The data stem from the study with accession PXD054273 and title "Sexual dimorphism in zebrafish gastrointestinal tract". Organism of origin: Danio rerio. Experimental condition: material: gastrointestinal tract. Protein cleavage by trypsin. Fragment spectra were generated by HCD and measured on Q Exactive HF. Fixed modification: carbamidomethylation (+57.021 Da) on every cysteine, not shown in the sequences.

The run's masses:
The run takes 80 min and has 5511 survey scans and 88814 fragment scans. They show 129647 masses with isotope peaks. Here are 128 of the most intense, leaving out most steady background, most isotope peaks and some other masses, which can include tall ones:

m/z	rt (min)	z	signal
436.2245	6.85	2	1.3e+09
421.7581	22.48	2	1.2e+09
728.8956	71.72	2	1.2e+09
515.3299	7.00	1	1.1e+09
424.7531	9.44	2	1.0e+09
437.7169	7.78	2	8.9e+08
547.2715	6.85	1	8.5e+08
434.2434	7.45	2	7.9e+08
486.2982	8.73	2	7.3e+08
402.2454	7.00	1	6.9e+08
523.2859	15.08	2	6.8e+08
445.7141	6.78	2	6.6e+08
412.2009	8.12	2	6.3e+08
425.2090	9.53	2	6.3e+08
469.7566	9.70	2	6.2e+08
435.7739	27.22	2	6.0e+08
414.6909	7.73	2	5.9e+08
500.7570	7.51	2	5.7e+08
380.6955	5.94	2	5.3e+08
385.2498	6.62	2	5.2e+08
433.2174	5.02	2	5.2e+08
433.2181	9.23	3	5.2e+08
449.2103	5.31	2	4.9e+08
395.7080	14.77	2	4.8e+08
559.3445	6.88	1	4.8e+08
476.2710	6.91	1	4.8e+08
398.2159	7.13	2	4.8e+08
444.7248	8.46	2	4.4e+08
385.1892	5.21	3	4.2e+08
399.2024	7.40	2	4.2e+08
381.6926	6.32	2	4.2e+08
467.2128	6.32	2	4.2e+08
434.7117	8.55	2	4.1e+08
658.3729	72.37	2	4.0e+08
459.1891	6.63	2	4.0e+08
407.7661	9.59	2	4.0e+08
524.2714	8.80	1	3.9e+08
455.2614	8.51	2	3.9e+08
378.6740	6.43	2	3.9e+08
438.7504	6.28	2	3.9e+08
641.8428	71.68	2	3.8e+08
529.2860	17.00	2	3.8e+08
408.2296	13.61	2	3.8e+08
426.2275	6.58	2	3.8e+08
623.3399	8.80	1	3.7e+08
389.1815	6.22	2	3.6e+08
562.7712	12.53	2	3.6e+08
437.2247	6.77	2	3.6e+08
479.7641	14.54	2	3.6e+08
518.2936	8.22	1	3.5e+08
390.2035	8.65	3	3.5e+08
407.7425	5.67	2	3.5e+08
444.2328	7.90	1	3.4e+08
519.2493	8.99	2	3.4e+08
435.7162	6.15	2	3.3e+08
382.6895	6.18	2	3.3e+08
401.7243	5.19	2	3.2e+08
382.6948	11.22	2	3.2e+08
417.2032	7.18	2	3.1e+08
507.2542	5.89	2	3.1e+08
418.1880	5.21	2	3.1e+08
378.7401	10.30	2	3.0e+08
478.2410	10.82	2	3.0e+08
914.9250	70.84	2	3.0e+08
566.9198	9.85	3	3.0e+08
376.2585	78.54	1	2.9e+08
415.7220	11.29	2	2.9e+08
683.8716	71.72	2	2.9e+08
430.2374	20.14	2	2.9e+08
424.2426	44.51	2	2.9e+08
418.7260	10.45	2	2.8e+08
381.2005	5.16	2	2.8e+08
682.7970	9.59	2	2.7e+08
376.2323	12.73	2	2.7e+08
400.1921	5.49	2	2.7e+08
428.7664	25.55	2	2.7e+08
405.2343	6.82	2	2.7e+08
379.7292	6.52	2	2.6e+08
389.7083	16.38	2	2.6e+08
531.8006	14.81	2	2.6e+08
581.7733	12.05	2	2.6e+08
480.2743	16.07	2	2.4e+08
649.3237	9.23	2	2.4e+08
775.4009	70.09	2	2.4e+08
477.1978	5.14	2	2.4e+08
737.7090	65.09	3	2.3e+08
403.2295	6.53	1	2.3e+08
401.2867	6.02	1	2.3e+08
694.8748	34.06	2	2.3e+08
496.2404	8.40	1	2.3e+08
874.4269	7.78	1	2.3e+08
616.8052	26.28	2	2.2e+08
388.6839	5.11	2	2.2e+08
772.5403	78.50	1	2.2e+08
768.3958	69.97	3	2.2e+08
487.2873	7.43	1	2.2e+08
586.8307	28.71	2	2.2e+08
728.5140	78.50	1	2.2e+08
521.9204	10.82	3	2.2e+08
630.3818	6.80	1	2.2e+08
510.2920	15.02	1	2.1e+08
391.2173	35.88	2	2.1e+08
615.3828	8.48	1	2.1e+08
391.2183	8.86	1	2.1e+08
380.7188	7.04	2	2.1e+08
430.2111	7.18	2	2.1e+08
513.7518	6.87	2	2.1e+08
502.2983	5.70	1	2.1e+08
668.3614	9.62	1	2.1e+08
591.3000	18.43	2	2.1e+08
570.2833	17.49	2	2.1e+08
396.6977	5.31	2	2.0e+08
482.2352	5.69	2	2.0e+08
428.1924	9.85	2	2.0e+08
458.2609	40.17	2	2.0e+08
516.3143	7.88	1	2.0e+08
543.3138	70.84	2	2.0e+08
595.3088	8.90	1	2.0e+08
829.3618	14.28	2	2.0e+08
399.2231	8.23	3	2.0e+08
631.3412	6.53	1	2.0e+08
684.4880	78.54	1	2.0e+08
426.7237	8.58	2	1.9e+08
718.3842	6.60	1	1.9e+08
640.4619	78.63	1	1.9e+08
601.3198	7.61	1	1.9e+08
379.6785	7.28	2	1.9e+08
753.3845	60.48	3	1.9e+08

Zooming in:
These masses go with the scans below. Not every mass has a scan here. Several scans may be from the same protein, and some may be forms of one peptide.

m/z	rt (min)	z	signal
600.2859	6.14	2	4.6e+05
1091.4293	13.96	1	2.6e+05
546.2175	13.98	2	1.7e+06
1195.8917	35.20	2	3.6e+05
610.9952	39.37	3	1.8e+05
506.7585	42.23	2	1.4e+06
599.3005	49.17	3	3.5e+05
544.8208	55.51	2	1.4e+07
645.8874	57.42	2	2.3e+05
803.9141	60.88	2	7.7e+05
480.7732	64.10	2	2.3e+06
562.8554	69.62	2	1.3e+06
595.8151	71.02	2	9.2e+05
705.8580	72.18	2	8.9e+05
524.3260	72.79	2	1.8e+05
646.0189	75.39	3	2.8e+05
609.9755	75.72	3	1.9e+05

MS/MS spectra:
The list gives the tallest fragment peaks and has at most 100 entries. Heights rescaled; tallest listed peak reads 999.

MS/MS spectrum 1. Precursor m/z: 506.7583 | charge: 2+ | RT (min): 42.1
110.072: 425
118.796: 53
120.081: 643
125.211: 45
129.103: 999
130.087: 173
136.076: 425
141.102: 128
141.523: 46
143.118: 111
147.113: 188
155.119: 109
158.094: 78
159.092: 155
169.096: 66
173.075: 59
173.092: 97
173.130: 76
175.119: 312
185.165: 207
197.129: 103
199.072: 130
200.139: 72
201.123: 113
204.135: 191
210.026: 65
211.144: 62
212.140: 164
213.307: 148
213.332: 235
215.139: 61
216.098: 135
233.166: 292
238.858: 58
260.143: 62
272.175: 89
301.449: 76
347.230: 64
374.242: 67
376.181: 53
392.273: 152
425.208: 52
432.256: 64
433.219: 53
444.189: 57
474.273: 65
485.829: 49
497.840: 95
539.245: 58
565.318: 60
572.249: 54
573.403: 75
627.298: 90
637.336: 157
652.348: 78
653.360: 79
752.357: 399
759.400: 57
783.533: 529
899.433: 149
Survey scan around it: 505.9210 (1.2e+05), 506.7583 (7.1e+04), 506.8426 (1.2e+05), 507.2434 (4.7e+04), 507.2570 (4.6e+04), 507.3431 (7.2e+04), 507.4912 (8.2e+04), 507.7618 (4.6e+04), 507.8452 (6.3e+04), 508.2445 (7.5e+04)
Hits:
1) LFDYAVER	98%
Source protein: long-chain-fatty-acid--CoA ligase (acsl4a, Q6PFP1)
Matched peaks: immonium F at 120.08, immonium Y at 136.08, y1-NH3 at 158.09, y1 at 175.12, a2 at 233.17, b3 at 376.18, y4 at 474.27, b4 at 539.25, y5 at 637.34, y6 at 752.36, y7 at 899.43

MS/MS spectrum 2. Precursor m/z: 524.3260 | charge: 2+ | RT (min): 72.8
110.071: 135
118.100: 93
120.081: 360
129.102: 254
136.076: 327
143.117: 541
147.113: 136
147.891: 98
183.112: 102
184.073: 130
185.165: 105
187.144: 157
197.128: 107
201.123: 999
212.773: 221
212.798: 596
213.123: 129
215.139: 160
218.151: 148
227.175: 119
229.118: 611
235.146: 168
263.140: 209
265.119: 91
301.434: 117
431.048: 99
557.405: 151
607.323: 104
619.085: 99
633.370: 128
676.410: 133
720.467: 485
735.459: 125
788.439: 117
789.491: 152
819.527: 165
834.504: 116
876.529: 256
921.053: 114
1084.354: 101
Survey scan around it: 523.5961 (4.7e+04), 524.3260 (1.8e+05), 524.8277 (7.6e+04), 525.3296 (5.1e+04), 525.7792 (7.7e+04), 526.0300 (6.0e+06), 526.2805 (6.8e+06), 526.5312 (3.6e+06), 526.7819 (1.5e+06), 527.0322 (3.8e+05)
Hits:
1) DLVYILLAK	99%
Source protein: Integrator complex subunit 8 (ints8, A3KQN9)
Matched peaks: y1-H2O at 129.10, immonium Y at 136.08, y1 at 147.11, a2 at 201.12, y2 at 218.15, b2 at 229.12, y5 at 557.41, y6 at 720.47, y7 at 819.53

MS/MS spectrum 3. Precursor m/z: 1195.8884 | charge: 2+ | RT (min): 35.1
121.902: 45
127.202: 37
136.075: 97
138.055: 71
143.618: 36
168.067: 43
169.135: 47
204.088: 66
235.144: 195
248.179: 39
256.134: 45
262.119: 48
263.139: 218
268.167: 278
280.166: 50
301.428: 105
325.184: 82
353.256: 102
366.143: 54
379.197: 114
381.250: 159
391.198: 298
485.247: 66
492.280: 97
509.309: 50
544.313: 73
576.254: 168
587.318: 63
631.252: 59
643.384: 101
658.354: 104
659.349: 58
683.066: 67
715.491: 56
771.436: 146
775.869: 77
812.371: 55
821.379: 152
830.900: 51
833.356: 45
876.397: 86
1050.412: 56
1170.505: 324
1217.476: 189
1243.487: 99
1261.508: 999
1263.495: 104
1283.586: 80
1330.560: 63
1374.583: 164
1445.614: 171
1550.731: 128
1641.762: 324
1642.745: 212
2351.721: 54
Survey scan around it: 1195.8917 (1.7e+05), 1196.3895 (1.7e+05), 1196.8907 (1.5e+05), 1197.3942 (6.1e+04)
Hits: none found

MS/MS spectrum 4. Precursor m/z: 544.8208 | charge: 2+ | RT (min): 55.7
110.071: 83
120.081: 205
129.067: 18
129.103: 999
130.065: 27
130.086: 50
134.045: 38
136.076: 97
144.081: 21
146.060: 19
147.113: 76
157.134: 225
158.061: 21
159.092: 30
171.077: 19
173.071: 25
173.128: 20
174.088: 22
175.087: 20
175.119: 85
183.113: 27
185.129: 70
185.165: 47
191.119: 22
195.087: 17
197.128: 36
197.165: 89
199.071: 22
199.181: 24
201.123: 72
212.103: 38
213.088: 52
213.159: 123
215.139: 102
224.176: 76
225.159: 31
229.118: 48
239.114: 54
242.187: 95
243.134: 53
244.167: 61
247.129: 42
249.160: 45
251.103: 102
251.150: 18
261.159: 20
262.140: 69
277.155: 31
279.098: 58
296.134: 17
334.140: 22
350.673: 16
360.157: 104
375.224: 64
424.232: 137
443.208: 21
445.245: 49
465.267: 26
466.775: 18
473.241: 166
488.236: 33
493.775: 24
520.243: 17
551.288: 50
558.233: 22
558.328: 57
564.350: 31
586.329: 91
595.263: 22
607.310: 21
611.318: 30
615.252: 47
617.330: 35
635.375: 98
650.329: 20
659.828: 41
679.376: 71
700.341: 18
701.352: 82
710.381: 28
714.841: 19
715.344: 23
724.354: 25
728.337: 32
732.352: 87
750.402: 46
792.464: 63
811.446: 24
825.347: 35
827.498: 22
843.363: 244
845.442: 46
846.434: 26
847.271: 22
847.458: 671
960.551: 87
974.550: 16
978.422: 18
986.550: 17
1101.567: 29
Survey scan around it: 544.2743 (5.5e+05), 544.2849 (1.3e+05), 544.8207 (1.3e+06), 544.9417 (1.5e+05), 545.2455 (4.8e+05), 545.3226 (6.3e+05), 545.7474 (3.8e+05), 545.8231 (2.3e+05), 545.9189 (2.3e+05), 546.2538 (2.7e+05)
Hits:
1) KLPDFLIDK	99%
Source protein: Apoptosis inhibitor 5 (api5, R4GDP5)
Matched peaks: immonium F at 120.08, y1-H2O at 129.10, y1-NH3 at 130.09, y1 at 147.11, b2-H2O at 224.18, b2-NH3 at 225.16, b2 at 242.19, y2 at 262.14, internal PDF at 360.16, y3 at 375.22, y7^2 at 424.23, internal LPDF at 473.24, y5 at 635.38, internal PDFLID at 701.35, y6 at 750.40, b7 at 827.50, y7 at 847.46

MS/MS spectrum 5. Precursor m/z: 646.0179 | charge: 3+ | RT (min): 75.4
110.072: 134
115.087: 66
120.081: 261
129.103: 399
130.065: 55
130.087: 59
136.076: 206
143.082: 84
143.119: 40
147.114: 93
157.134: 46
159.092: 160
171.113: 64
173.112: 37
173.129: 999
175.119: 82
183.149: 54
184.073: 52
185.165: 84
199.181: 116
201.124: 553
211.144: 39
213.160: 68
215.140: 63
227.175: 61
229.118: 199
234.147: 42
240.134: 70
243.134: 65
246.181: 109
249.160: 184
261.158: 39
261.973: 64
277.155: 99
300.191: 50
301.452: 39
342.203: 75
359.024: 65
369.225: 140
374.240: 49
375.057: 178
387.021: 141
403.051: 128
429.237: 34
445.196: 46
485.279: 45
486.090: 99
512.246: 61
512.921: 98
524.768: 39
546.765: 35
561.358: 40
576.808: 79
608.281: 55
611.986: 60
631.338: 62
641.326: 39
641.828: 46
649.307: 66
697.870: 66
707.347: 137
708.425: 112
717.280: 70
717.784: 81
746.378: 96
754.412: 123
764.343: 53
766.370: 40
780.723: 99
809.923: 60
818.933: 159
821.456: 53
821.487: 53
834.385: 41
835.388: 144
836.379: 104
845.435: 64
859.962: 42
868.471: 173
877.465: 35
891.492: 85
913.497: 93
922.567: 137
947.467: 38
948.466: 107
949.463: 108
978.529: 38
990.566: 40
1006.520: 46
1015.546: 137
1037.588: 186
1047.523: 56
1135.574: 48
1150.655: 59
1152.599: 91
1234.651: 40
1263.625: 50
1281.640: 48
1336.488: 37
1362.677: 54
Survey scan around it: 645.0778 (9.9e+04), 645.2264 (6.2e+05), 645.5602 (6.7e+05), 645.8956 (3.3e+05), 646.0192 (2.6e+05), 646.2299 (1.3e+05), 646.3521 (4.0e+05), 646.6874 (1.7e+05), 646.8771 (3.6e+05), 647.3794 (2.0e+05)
Hits:
1) SLVEIIEHGLVDEQQKV	99%
Source protein: Splicing factor 3B subunit 1 (sf3b1, F1QQZ1)
Matched peaks: immonium H at 110.07, a2 at 173.13, b2 at 201.12, y2 at 246.18, b3 at 300.19, internal LVE at 342.20, y3 at 374.24, b4 at 429.24, y4-NH3 at 485.28, y10^2 at 576.81, y5 at 631.34, y11^2 at 641.33, y11^2 iso1 at 641.83, y12^2 at 697.87, y6 at 746.38, y13^2 at 754.41, y14-H2O^2 at 809.92, y14^2 at 818.93, y7 at 845.44, y15-NH3^2 at 859.96, y15^2 at 868.47, b9 at 978.53, y9 at 1015.55, y10-NH3 at 1135.57, y10 at 1152.60, y11-H2O at 1263.63, y11 at 1281.64

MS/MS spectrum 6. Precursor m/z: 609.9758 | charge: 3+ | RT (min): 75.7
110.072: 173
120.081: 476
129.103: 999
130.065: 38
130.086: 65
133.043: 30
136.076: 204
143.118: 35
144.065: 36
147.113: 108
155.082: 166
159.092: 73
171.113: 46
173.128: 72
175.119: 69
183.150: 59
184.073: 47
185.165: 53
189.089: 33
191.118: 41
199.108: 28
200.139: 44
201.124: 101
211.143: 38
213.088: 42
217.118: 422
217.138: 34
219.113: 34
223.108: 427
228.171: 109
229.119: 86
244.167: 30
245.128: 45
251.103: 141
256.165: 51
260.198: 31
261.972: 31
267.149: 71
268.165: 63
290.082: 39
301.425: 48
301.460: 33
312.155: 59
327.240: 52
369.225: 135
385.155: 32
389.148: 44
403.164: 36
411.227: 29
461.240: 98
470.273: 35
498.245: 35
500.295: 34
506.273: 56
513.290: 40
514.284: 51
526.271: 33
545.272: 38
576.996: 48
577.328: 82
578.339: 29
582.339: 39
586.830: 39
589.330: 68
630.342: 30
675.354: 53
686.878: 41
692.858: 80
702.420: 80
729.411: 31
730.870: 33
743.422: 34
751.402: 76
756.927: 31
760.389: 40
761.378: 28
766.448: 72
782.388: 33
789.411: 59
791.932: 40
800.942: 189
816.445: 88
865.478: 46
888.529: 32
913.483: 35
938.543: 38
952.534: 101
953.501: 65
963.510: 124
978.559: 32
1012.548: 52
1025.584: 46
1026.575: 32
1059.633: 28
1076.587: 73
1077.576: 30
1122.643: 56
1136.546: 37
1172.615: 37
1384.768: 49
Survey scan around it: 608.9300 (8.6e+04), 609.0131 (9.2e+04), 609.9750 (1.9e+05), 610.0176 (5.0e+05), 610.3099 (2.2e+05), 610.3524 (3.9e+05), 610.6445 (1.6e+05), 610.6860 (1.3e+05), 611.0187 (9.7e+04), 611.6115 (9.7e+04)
Hits:
1) SYVECLLFSFHQLGK	95%
Source protein: Apoptosis inhibitor 5 (api5, R4GDP5)
Matched peaks: immonium H at 110.07, immonium F at 120.08, y1-H2O at 129.10, y1-NH3 at 130.09, immonium C(cam) at 133.04, immonium Y at 136.08, y1 at 147.11, a2 at 223.11, b2 at 251.10, internal ECL-H2O at 385.16, internal VEC at 389.15, internal ECL at 403.16, y5 at 582.34, y10-NH3^2 at 586.83, y11^2 at 675.35, y6 at 729.41, y12-H2O^2 at 730.87, y13^2 at 789.41, y7 at 816.45, y8 at 963.51, y9 at 1076.59

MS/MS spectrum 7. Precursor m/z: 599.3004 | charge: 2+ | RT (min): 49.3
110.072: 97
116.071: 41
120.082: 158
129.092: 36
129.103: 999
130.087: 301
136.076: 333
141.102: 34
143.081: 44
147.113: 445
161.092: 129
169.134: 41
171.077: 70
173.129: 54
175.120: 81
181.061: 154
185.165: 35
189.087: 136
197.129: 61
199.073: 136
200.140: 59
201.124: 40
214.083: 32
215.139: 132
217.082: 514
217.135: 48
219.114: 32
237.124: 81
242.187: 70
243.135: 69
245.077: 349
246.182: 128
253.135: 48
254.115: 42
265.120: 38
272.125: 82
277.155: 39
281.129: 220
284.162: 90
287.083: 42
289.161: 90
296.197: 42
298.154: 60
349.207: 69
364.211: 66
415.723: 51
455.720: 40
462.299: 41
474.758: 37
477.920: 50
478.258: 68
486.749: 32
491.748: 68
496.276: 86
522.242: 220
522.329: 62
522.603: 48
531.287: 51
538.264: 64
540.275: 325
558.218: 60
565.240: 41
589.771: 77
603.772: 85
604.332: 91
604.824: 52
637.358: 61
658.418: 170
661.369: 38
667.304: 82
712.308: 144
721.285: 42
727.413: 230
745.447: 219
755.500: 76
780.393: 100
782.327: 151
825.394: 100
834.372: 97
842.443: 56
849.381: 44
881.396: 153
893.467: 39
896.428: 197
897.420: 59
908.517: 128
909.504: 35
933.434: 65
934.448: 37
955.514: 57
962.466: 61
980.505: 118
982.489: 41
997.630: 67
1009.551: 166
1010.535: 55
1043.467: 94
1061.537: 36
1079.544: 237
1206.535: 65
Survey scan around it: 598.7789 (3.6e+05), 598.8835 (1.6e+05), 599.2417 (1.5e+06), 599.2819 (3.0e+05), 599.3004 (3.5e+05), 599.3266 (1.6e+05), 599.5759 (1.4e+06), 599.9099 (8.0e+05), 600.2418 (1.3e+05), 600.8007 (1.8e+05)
Hits:
1) STIAIFCETR	90%
Source protein: long-chain-fatty-acid--CoA ligase (acsl4a, Q6PFP1)
Matched peaks: immonium F at 120.08, a2 at 161.09, b2-H2O at 171.08, y1 at 175.12, b2 at 189.09, b3-H2O at 284.16, y4 at 565.24, y5 at 712.31, y6 at 825.39, y7 at 896.43

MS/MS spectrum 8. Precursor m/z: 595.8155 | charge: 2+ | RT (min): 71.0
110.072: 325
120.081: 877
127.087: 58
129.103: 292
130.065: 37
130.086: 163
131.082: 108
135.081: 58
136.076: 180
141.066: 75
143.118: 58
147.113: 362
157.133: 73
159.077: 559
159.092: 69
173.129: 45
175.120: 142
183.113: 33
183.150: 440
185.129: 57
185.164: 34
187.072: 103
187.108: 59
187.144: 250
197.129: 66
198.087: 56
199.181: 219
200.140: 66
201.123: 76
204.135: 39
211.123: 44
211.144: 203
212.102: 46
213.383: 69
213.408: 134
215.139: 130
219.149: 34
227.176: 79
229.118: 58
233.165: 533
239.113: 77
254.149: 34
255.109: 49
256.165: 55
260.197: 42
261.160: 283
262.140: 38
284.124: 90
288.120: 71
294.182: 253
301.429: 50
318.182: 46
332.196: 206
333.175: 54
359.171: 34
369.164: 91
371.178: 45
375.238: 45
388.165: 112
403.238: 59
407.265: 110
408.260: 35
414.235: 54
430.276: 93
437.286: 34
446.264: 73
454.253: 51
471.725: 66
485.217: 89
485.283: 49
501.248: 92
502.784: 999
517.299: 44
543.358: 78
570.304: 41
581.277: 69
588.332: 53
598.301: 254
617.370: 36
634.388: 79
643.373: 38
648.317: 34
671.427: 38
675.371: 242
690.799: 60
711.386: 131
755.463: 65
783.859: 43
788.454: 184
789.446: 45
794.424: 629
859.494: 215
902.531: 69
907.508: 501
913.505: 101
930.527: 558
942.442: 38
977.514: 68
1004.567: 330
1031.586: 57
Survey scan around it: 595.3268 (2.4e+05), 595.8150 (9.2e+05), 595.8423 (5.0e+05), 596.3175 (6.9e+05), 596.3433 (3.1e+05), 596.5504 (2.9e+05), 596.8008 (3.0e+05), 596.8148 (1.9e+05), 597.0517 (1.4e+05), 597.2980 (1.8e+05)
Hits:
1) DAPLCNILFK	99%
Source protein: long-chain-fatty-acid--CoA ligase (acsl4a, Q6PFP1)
Matched peaks: immonium F at 120.08, y1-H2O at 129.10, y1-NH3 at 130.09, y1 at 147.11, a2 at 159.08, b2 at 187.07, b3 at 284.12, y2 at 294.18, internal PLC at 371.18, internal LCN at 388.17, y3 at 407.27, y7^2 at 454.25, internal PLCN at 485.22, internal LCNI at 501.25, y8^2 at 502.78, internal PLCNI at 598.30, y5-NH3 at 617.37, y5 at 634.39, internal PLCNIL at 711.39, y6 at 794.42, y7 at 907.51, y8 at 1004.57

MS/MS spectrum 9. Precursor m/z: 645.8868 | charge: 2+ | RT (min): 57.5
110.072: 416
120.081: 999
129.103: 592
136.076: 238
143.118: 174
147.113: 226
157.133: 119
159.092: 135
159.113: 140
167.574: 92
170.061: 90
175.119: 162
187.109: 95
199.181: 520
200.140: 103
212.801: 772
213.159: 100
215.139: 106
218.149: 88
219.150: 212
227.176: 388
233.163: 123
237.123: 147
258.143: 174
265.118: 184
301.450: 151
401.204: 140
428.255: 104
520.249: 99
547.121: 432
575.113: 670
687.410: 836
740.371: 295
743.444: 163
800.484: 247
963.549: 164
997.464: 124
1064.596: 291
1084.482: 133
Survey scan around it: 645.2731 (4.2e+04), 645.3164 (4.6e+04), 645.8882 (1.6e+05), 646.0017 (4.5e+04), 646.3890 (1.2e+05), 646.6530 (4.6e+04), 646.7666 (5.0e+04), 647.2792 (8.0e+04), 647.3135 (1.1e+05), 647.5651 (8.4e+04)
Hits:
1) LLTYLPGTTIAK	99%
Source protein: Hydroxylysine kinase (hykk, A8WFT6)
Matched peaks: y1-H2O at 129.10, immonium Y at 136.08, y1 at 147.11, a2 at 199.18, y2-H2O at 200.14, y2 at 218.15, b2 at 227.18, y7 at 687.41, y8 at 800.48, y9 at 963.55, y10 at 1064.60

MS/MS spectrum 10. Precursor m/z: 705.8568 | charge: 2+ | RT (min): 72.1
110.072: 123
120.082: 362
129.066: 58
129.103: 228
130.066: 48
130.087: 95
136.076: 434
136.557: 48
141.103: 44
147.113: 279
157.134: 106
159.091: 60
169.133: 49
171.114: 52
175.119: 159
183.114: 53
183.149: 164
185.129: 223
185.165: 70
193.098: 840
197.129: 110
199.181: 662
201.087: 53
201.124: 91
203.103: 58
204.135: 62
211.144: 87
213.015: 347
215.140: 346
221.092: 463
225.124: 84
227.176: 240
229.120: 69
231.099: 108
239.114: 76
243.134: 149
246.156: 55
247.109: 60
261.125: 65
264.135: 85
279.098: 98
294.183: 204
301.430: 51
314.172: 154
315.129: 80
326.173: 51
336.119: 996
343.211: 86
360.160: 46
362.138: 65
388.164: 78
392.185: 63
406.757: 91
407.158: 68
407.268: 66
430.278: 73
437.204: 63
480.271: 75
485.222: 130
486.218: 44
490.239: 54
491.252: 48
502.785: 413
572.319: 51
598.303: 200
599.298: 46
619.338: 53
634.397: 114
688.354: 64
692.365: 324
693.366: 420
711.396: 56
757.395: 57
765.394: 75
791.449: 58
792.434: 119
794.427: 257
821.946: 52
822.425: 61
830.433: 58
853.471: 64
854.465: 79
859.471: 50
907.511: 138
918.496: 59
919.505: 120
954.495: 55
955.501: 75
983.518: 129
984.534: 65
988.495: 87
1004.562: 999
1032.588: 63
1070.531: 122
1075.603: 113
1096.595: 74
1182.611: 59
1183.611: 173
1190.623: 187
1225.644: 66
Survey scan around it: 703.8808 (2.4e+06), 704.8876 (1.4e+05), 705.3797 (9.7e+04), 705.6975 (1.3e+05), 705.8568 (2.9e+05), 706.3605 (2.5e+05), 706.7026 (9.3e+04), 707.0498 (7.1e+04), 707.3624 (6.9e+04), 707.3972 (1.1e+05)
Relative to scan 8, this peptide measures about 220.08 Da heavier. Shared peaks include that scan's y1, y2, y3, y5, y6, y7, y8 and y8^2. Shifted by that mass: that scan's b2 to 407.16 (b4 here).
Hits:
1) GYDAPLCNILFK	99%
Source protein: long-chain-fatty-acid--CoA ligase (acsl4a, Q6PFP1)
Matched peaks: immonium F at 120.08, y1-H2O at 129.10, y1-NH3 at 130.09, immonium Y at 136.08, y1 at 147.11, internal PL-CO at 183.15, a2 at 193.10, internal IL-CO at 199.18, internal PL at 211.14, b2 at 221.09, internal IL at 227.18, internal YD at 279.10, y2 at 294.18, b3 at 336.12, internal LCN at 388.16, b4 at 407.16, y3 at 407.27, internal PLCN at 485.22, y8^2 at 502.79, internal PLCNI at 598.30, y5 at 634.40, y6 at 794.43, y7 at 907.51, y8 at 1004.56, y9 at 1075.60, y10 at 1190.62

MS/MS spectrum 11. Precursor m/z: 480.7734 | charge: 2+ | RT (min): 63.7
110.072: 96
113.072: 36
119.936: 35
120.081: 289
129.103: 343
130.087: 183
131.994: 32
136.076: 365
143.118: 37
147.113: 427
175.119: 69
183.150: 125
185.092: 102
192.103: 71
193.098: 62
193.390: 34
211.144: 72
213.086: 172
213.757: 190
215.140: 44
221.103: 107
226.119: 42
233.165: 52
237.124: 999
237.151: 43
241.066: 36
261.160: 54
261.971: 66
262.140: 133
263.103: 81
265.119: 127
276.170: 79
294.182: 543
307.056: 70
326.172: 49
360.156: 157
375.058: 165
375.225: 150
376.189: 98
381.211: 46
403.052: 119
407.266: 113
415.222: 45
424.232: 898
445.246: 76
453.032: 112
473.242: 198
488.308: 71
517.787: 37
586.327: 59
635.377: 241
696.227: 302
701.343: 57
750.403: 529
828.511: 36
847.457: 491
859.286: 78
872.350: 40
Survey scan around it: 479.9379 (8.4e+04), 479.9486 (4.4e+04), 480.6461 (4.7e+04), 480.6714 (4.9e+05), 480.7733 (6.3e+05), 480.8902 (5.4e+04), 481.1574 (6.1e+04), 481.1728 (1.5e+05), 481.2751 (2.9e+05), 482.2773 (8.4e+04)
Compared with scan 4, this peptide measures about 128.09 Da lighter. The peaks in common include that scan's y1, y2, y3, y5, y6, y7 and y7^2.
Hits:
1) LPDFLIDK	99%
Source protein: Apoptosis inhibitor 5 (api5, R4GDP5)
Matched peaks: immonium F at 120.08, y1-H2O at 129.10, y1-NH3 at 130.09, y1 at 147.11, a2 at 183.15, internal PD-CO at 185.09, b2 at 211.14, internal PD at 213.09, internal FL-CO at 233.17, internal FL at 261.16, y2 at 262.14, internal DF at 263.10, b3 at 326.17, internal PDF at 360.16, y3 at 375.23, internal DFL at 376.19, y7-H2O^2 at 415.22, y7^2 at 424.23, a4 at 445.25, b4 at 473.24, y4 at 488.31, b5 at 586.33, y5 at 635.38, y6 at 750.40, y7 at 847.46

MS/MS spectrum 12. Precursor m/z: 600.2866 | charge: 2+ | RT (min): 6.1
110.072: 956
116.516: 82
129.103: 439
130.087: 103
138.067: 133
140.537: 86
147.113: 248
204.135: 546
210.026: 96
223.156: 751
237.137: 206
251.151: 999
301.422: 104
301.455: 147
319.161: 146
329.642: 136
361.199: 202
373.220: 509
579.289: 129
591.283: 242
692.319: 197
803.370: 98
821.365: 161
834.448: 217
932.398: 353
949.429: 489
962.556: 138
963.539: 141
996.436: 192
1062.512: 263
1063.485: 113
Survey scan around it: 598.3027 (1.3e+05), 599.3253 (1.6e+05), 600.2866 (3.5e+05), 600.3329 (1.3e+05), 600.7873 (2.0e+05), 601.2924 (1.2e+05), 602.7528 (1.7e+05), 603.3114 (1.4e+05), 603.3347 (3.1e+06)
Hits:
1) HLQEASNTDGK	99%
Source protein: Protein GPR108 (gpr108, A0AC58G554)
Matched peaks: immonium H at 110.07, y1-H2O at 129.10, y1-NH3 at 130.09, y1 at 147.11, y2 at 204.14, a2 at 223.16, b2 at 251.15, y3 at 319.16, b3-H2O at 361.20, b5 at 579.29, prec-H2O^2 at 591.28, y7 at 692.32, y8 at 821.37, y9-NH3 at 932.40, y9 at 949.43, b9 at 996.44, y10 at 1062.51

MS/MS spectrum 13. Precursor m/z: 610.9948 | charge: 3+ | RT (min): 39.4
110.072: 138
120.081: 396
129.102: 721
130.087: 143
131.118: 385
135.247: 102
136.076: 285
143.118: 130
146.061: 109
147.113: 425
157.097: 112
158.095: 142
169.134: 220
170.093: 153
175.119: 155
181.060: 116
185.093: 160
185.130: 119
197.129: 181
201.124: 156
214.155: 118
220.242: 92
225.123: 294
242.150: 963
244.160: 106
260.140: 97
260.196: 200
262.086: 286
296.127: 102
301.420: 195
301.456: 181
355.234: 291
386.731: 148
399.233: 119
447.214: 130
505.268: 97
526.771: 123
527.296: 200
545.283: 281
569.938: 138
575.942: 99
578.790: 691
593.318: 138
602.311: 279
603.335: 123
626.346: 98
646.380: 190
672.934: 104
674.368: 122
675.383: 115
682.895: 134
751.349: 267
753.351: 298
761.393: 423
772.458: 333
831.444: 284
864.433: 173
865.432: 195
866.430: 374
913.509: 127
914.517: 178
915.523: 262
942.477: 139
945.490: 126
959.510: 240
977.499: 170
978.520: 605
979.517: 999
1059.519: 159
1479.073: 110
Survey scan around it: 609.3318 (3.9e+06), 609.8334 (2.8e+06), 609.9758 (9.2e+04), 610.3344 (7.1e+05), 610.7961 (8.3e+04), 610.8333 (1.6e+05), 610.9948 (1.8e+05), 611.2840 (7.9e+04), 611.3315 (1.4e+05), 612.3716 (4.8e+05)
Hits:
1) RLEQFSPSNPTVTNIK	99%
Source protein: Interferon-induced protein 44 (ifi44a5, A0AC58JG48)
Matched peaks: immonium F at 120.08, y1-H2O at 129.10, y1-NH3 at 130.09, y1 at 147.11, y2 at 260.20, y7^2 at 386.73, b3 at 399.23, b4 at 527.30, b10^2 at 578.79, internal PTVTNI at 626.35, b5 at 674.37, b6 at 761.39, y7 at 772.46, b8 at 945.49, b9 at 1059.52

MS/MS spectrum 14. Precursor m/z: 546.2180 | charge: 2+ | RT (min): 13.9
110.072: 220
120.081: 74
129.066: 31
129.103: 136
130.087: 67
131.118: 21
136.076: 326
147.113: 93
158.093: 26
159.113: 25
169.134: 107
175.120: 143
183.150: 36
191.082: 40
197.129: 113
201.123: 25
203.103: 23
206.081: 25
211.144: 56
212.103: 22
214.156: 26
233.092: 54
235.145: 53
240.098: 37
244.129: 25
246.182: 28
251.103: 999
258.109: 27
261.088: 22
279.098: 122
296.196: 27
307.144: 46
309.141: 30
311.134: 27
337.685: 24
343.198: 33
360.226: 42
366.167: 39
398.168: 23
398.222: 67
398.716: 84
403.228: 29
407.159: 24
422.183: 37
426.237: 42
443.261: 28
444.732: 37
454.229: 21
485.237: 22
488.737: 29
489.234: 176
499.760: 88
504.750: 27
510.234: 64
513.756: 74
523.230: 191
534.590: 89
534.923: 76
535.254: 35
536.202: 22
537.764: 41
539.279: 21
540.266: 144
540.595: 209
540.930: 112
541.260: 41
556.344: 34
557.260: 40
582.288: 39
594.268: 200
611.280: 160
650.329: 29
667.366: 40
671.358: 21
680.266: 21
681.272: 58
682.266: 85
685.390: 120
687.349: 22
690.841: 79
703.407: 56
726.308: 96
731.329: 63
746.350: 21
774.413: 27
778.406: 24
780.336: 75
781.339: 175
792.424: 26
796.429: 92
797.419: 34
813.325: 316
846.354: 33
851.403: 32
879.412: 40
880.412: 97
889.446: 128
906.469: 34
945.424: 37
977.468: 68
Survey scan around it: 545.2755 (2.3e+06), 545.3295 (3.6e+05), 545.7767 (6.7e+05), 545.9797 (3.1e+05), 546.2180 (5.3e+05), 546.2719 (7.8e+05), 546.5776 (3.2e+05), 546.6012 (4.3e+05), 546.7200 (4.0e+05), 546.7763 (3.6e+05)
Hits:
1) DYSDTGYDR	99%
Source protein: Uncharacterized protein (LOC108180725, A0AC58HPV3)
Matched peaks: immonium Y at 136.08, y1-NH3 at 158.09, y1 at 175.12, a2 at 251.10, b2-H2O at 261.09, b2 at 279.10, y7-H2O^2 at 398.17, y4 at 510.23, y5 at 611.28, y6 at 726.31

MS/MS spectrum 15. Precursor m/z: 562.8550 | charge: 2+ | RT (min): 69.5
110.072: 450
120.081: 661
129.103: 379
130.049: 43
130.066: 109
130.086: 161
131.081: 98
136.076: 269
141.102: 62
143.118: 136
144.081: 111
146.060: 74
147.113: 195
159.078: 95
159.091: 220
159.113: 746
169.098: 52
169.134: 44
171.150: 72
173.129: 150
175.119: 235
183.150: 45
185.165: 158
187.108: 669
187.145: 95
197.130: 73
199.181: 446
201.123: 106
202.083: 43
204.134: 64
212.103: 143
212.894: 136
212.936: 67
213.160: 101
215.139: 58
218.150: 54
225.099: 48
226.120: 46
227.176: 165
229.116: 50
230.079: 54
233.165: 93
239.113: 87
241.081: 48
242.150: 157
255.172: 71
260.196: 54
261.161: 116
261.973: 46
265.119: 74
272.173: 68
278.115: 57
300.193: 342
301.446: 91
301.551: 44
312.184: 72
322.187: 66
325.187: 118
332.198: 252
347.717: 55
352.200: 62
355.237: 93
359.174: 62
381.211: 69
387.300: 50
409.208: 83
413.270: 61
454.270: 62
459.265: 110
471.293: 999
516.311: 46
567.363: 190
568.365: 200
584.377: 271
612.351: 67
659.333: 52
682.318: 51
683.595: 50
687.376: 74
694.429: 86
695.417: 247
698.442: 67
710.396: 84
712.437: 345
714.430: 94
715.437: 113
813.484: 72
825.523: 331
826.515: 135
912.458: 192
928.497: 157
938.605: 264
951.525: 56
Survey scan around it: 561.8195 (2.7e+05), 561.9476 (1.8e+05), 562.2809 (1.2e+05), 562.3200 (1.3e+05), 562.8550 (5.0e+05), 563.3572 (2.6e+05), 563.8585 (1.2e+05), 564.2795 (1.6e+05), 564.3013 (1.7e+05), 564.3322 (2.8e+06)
Hits:
1) SVLLQIPNLK	99%
Source protein: long-chain-fatty-acid--CoA ligase (acsl4a, Q6PFP1)
Matched peaks: y1-H2O at 129.10, y1-NH3 at 130.09, y1 at 147.11, a2 at 159.11, b2-H2O at 169.10, b2 at 187.11, y2 at 260.20, b3 at 300.19, internal IPN at 325.19, internal LLQ at 355.24, y4-NH3 at 454.27, y4 at 471.29, y5 at 584.38, y6 at 712.44, y7 at 825.52, y8 at 938.61

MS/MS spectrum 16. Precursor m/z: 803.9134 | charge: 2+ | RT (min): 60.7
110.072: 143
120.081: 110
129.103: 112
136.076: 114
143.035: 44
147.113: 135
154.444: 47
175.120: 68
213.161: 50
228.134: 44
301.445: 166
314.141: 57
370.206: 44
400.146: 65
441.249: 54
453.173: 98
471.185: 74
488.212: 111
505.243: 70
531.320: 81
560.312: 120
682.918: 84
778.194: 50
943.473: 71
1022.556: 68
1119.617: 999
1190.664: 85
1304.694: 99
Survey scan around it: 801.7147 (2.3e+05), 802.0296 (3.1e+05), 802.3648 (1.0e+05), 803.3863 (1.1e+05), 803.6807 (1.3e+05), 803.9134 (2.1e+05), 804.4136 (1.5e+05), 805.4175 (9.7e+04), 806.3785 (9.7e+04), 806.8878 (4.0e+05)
Hits:
1) SSGANAPSQYITAALR	90%
Source protein: Ubiquitin carboxyl-terminal hydrolase (usp14, Q803B3)
Matched peaks: immonium Y at 136.08, y1 at 175.12, b5-NH3 at 400.15, b6-NH3 at 471.19, b6 at 488.21, y5 at 531.32, y10^2 at 560.31, y9 at 1022.56, y10 at 1119.62, y11 at 1190.66, y12 at 1304.69

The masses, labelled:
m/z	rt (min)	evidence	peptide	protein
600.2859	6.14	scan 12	HLQEASNTDGK	gpr108
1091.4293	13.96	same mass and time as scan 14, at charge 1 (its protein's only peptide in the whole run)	DYSDTGYDR	Uncharacterized protein (A0AC58HPV3) (rests on one peptide)
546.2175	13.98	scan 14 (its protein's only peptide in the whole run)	DYSDTGYDR	Uncharacterized protein (A0AC58HPV3) (rests on one peptide)
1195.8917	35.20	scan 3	unassigned	-
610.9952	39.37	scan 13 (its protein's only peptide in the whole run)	RLEQFSPSNPTVTNIK	ifi44a5 (rests on one peptide)
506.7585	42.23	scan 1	LFDYAVER	acsl4a
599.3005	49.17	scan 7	STIAIFCETR	acsl4a
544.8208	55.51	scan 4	KLPDFLIDK	api5
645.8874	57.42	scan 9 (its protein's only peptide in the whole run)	LLTYLPGTTIAK	hykk (rests on one peptide)
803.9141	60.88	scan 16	SSGANAPSQYITAALR	usp14
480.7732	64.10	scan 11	LPDFLIDK	api5
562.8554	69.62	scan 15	SVLLQIPNLK	acsl4a
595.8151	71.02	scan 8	DAPLCNILFK	acsl4a
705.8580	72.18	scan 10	GYDAPLCNILFK	acsl4a
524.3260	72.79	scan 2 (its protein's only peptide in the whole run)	DLVYILLAK	ints8 (rests on one peptide)
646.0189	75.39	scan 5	SLVEIIEHGLVDEQQKV	sf3b1
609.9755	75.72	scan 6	SYVECLLFSFHQLGK	api5

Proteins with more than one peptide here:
- Scans 1, 7, 8, 10 and 15: 5 peptides of long-chain-fatty-acid--CoA ligase (acsl4a, Q6PFP1). These scans cover residues 78-85, 147-156, 210-219 and 410-421 of its 706 residues.
- Scans 4, 6 and 11: 3 peptides of Apoptosis inhibitor 5 (api5, R4GDP5). These scans cover residues 341-364 of its 529 residues.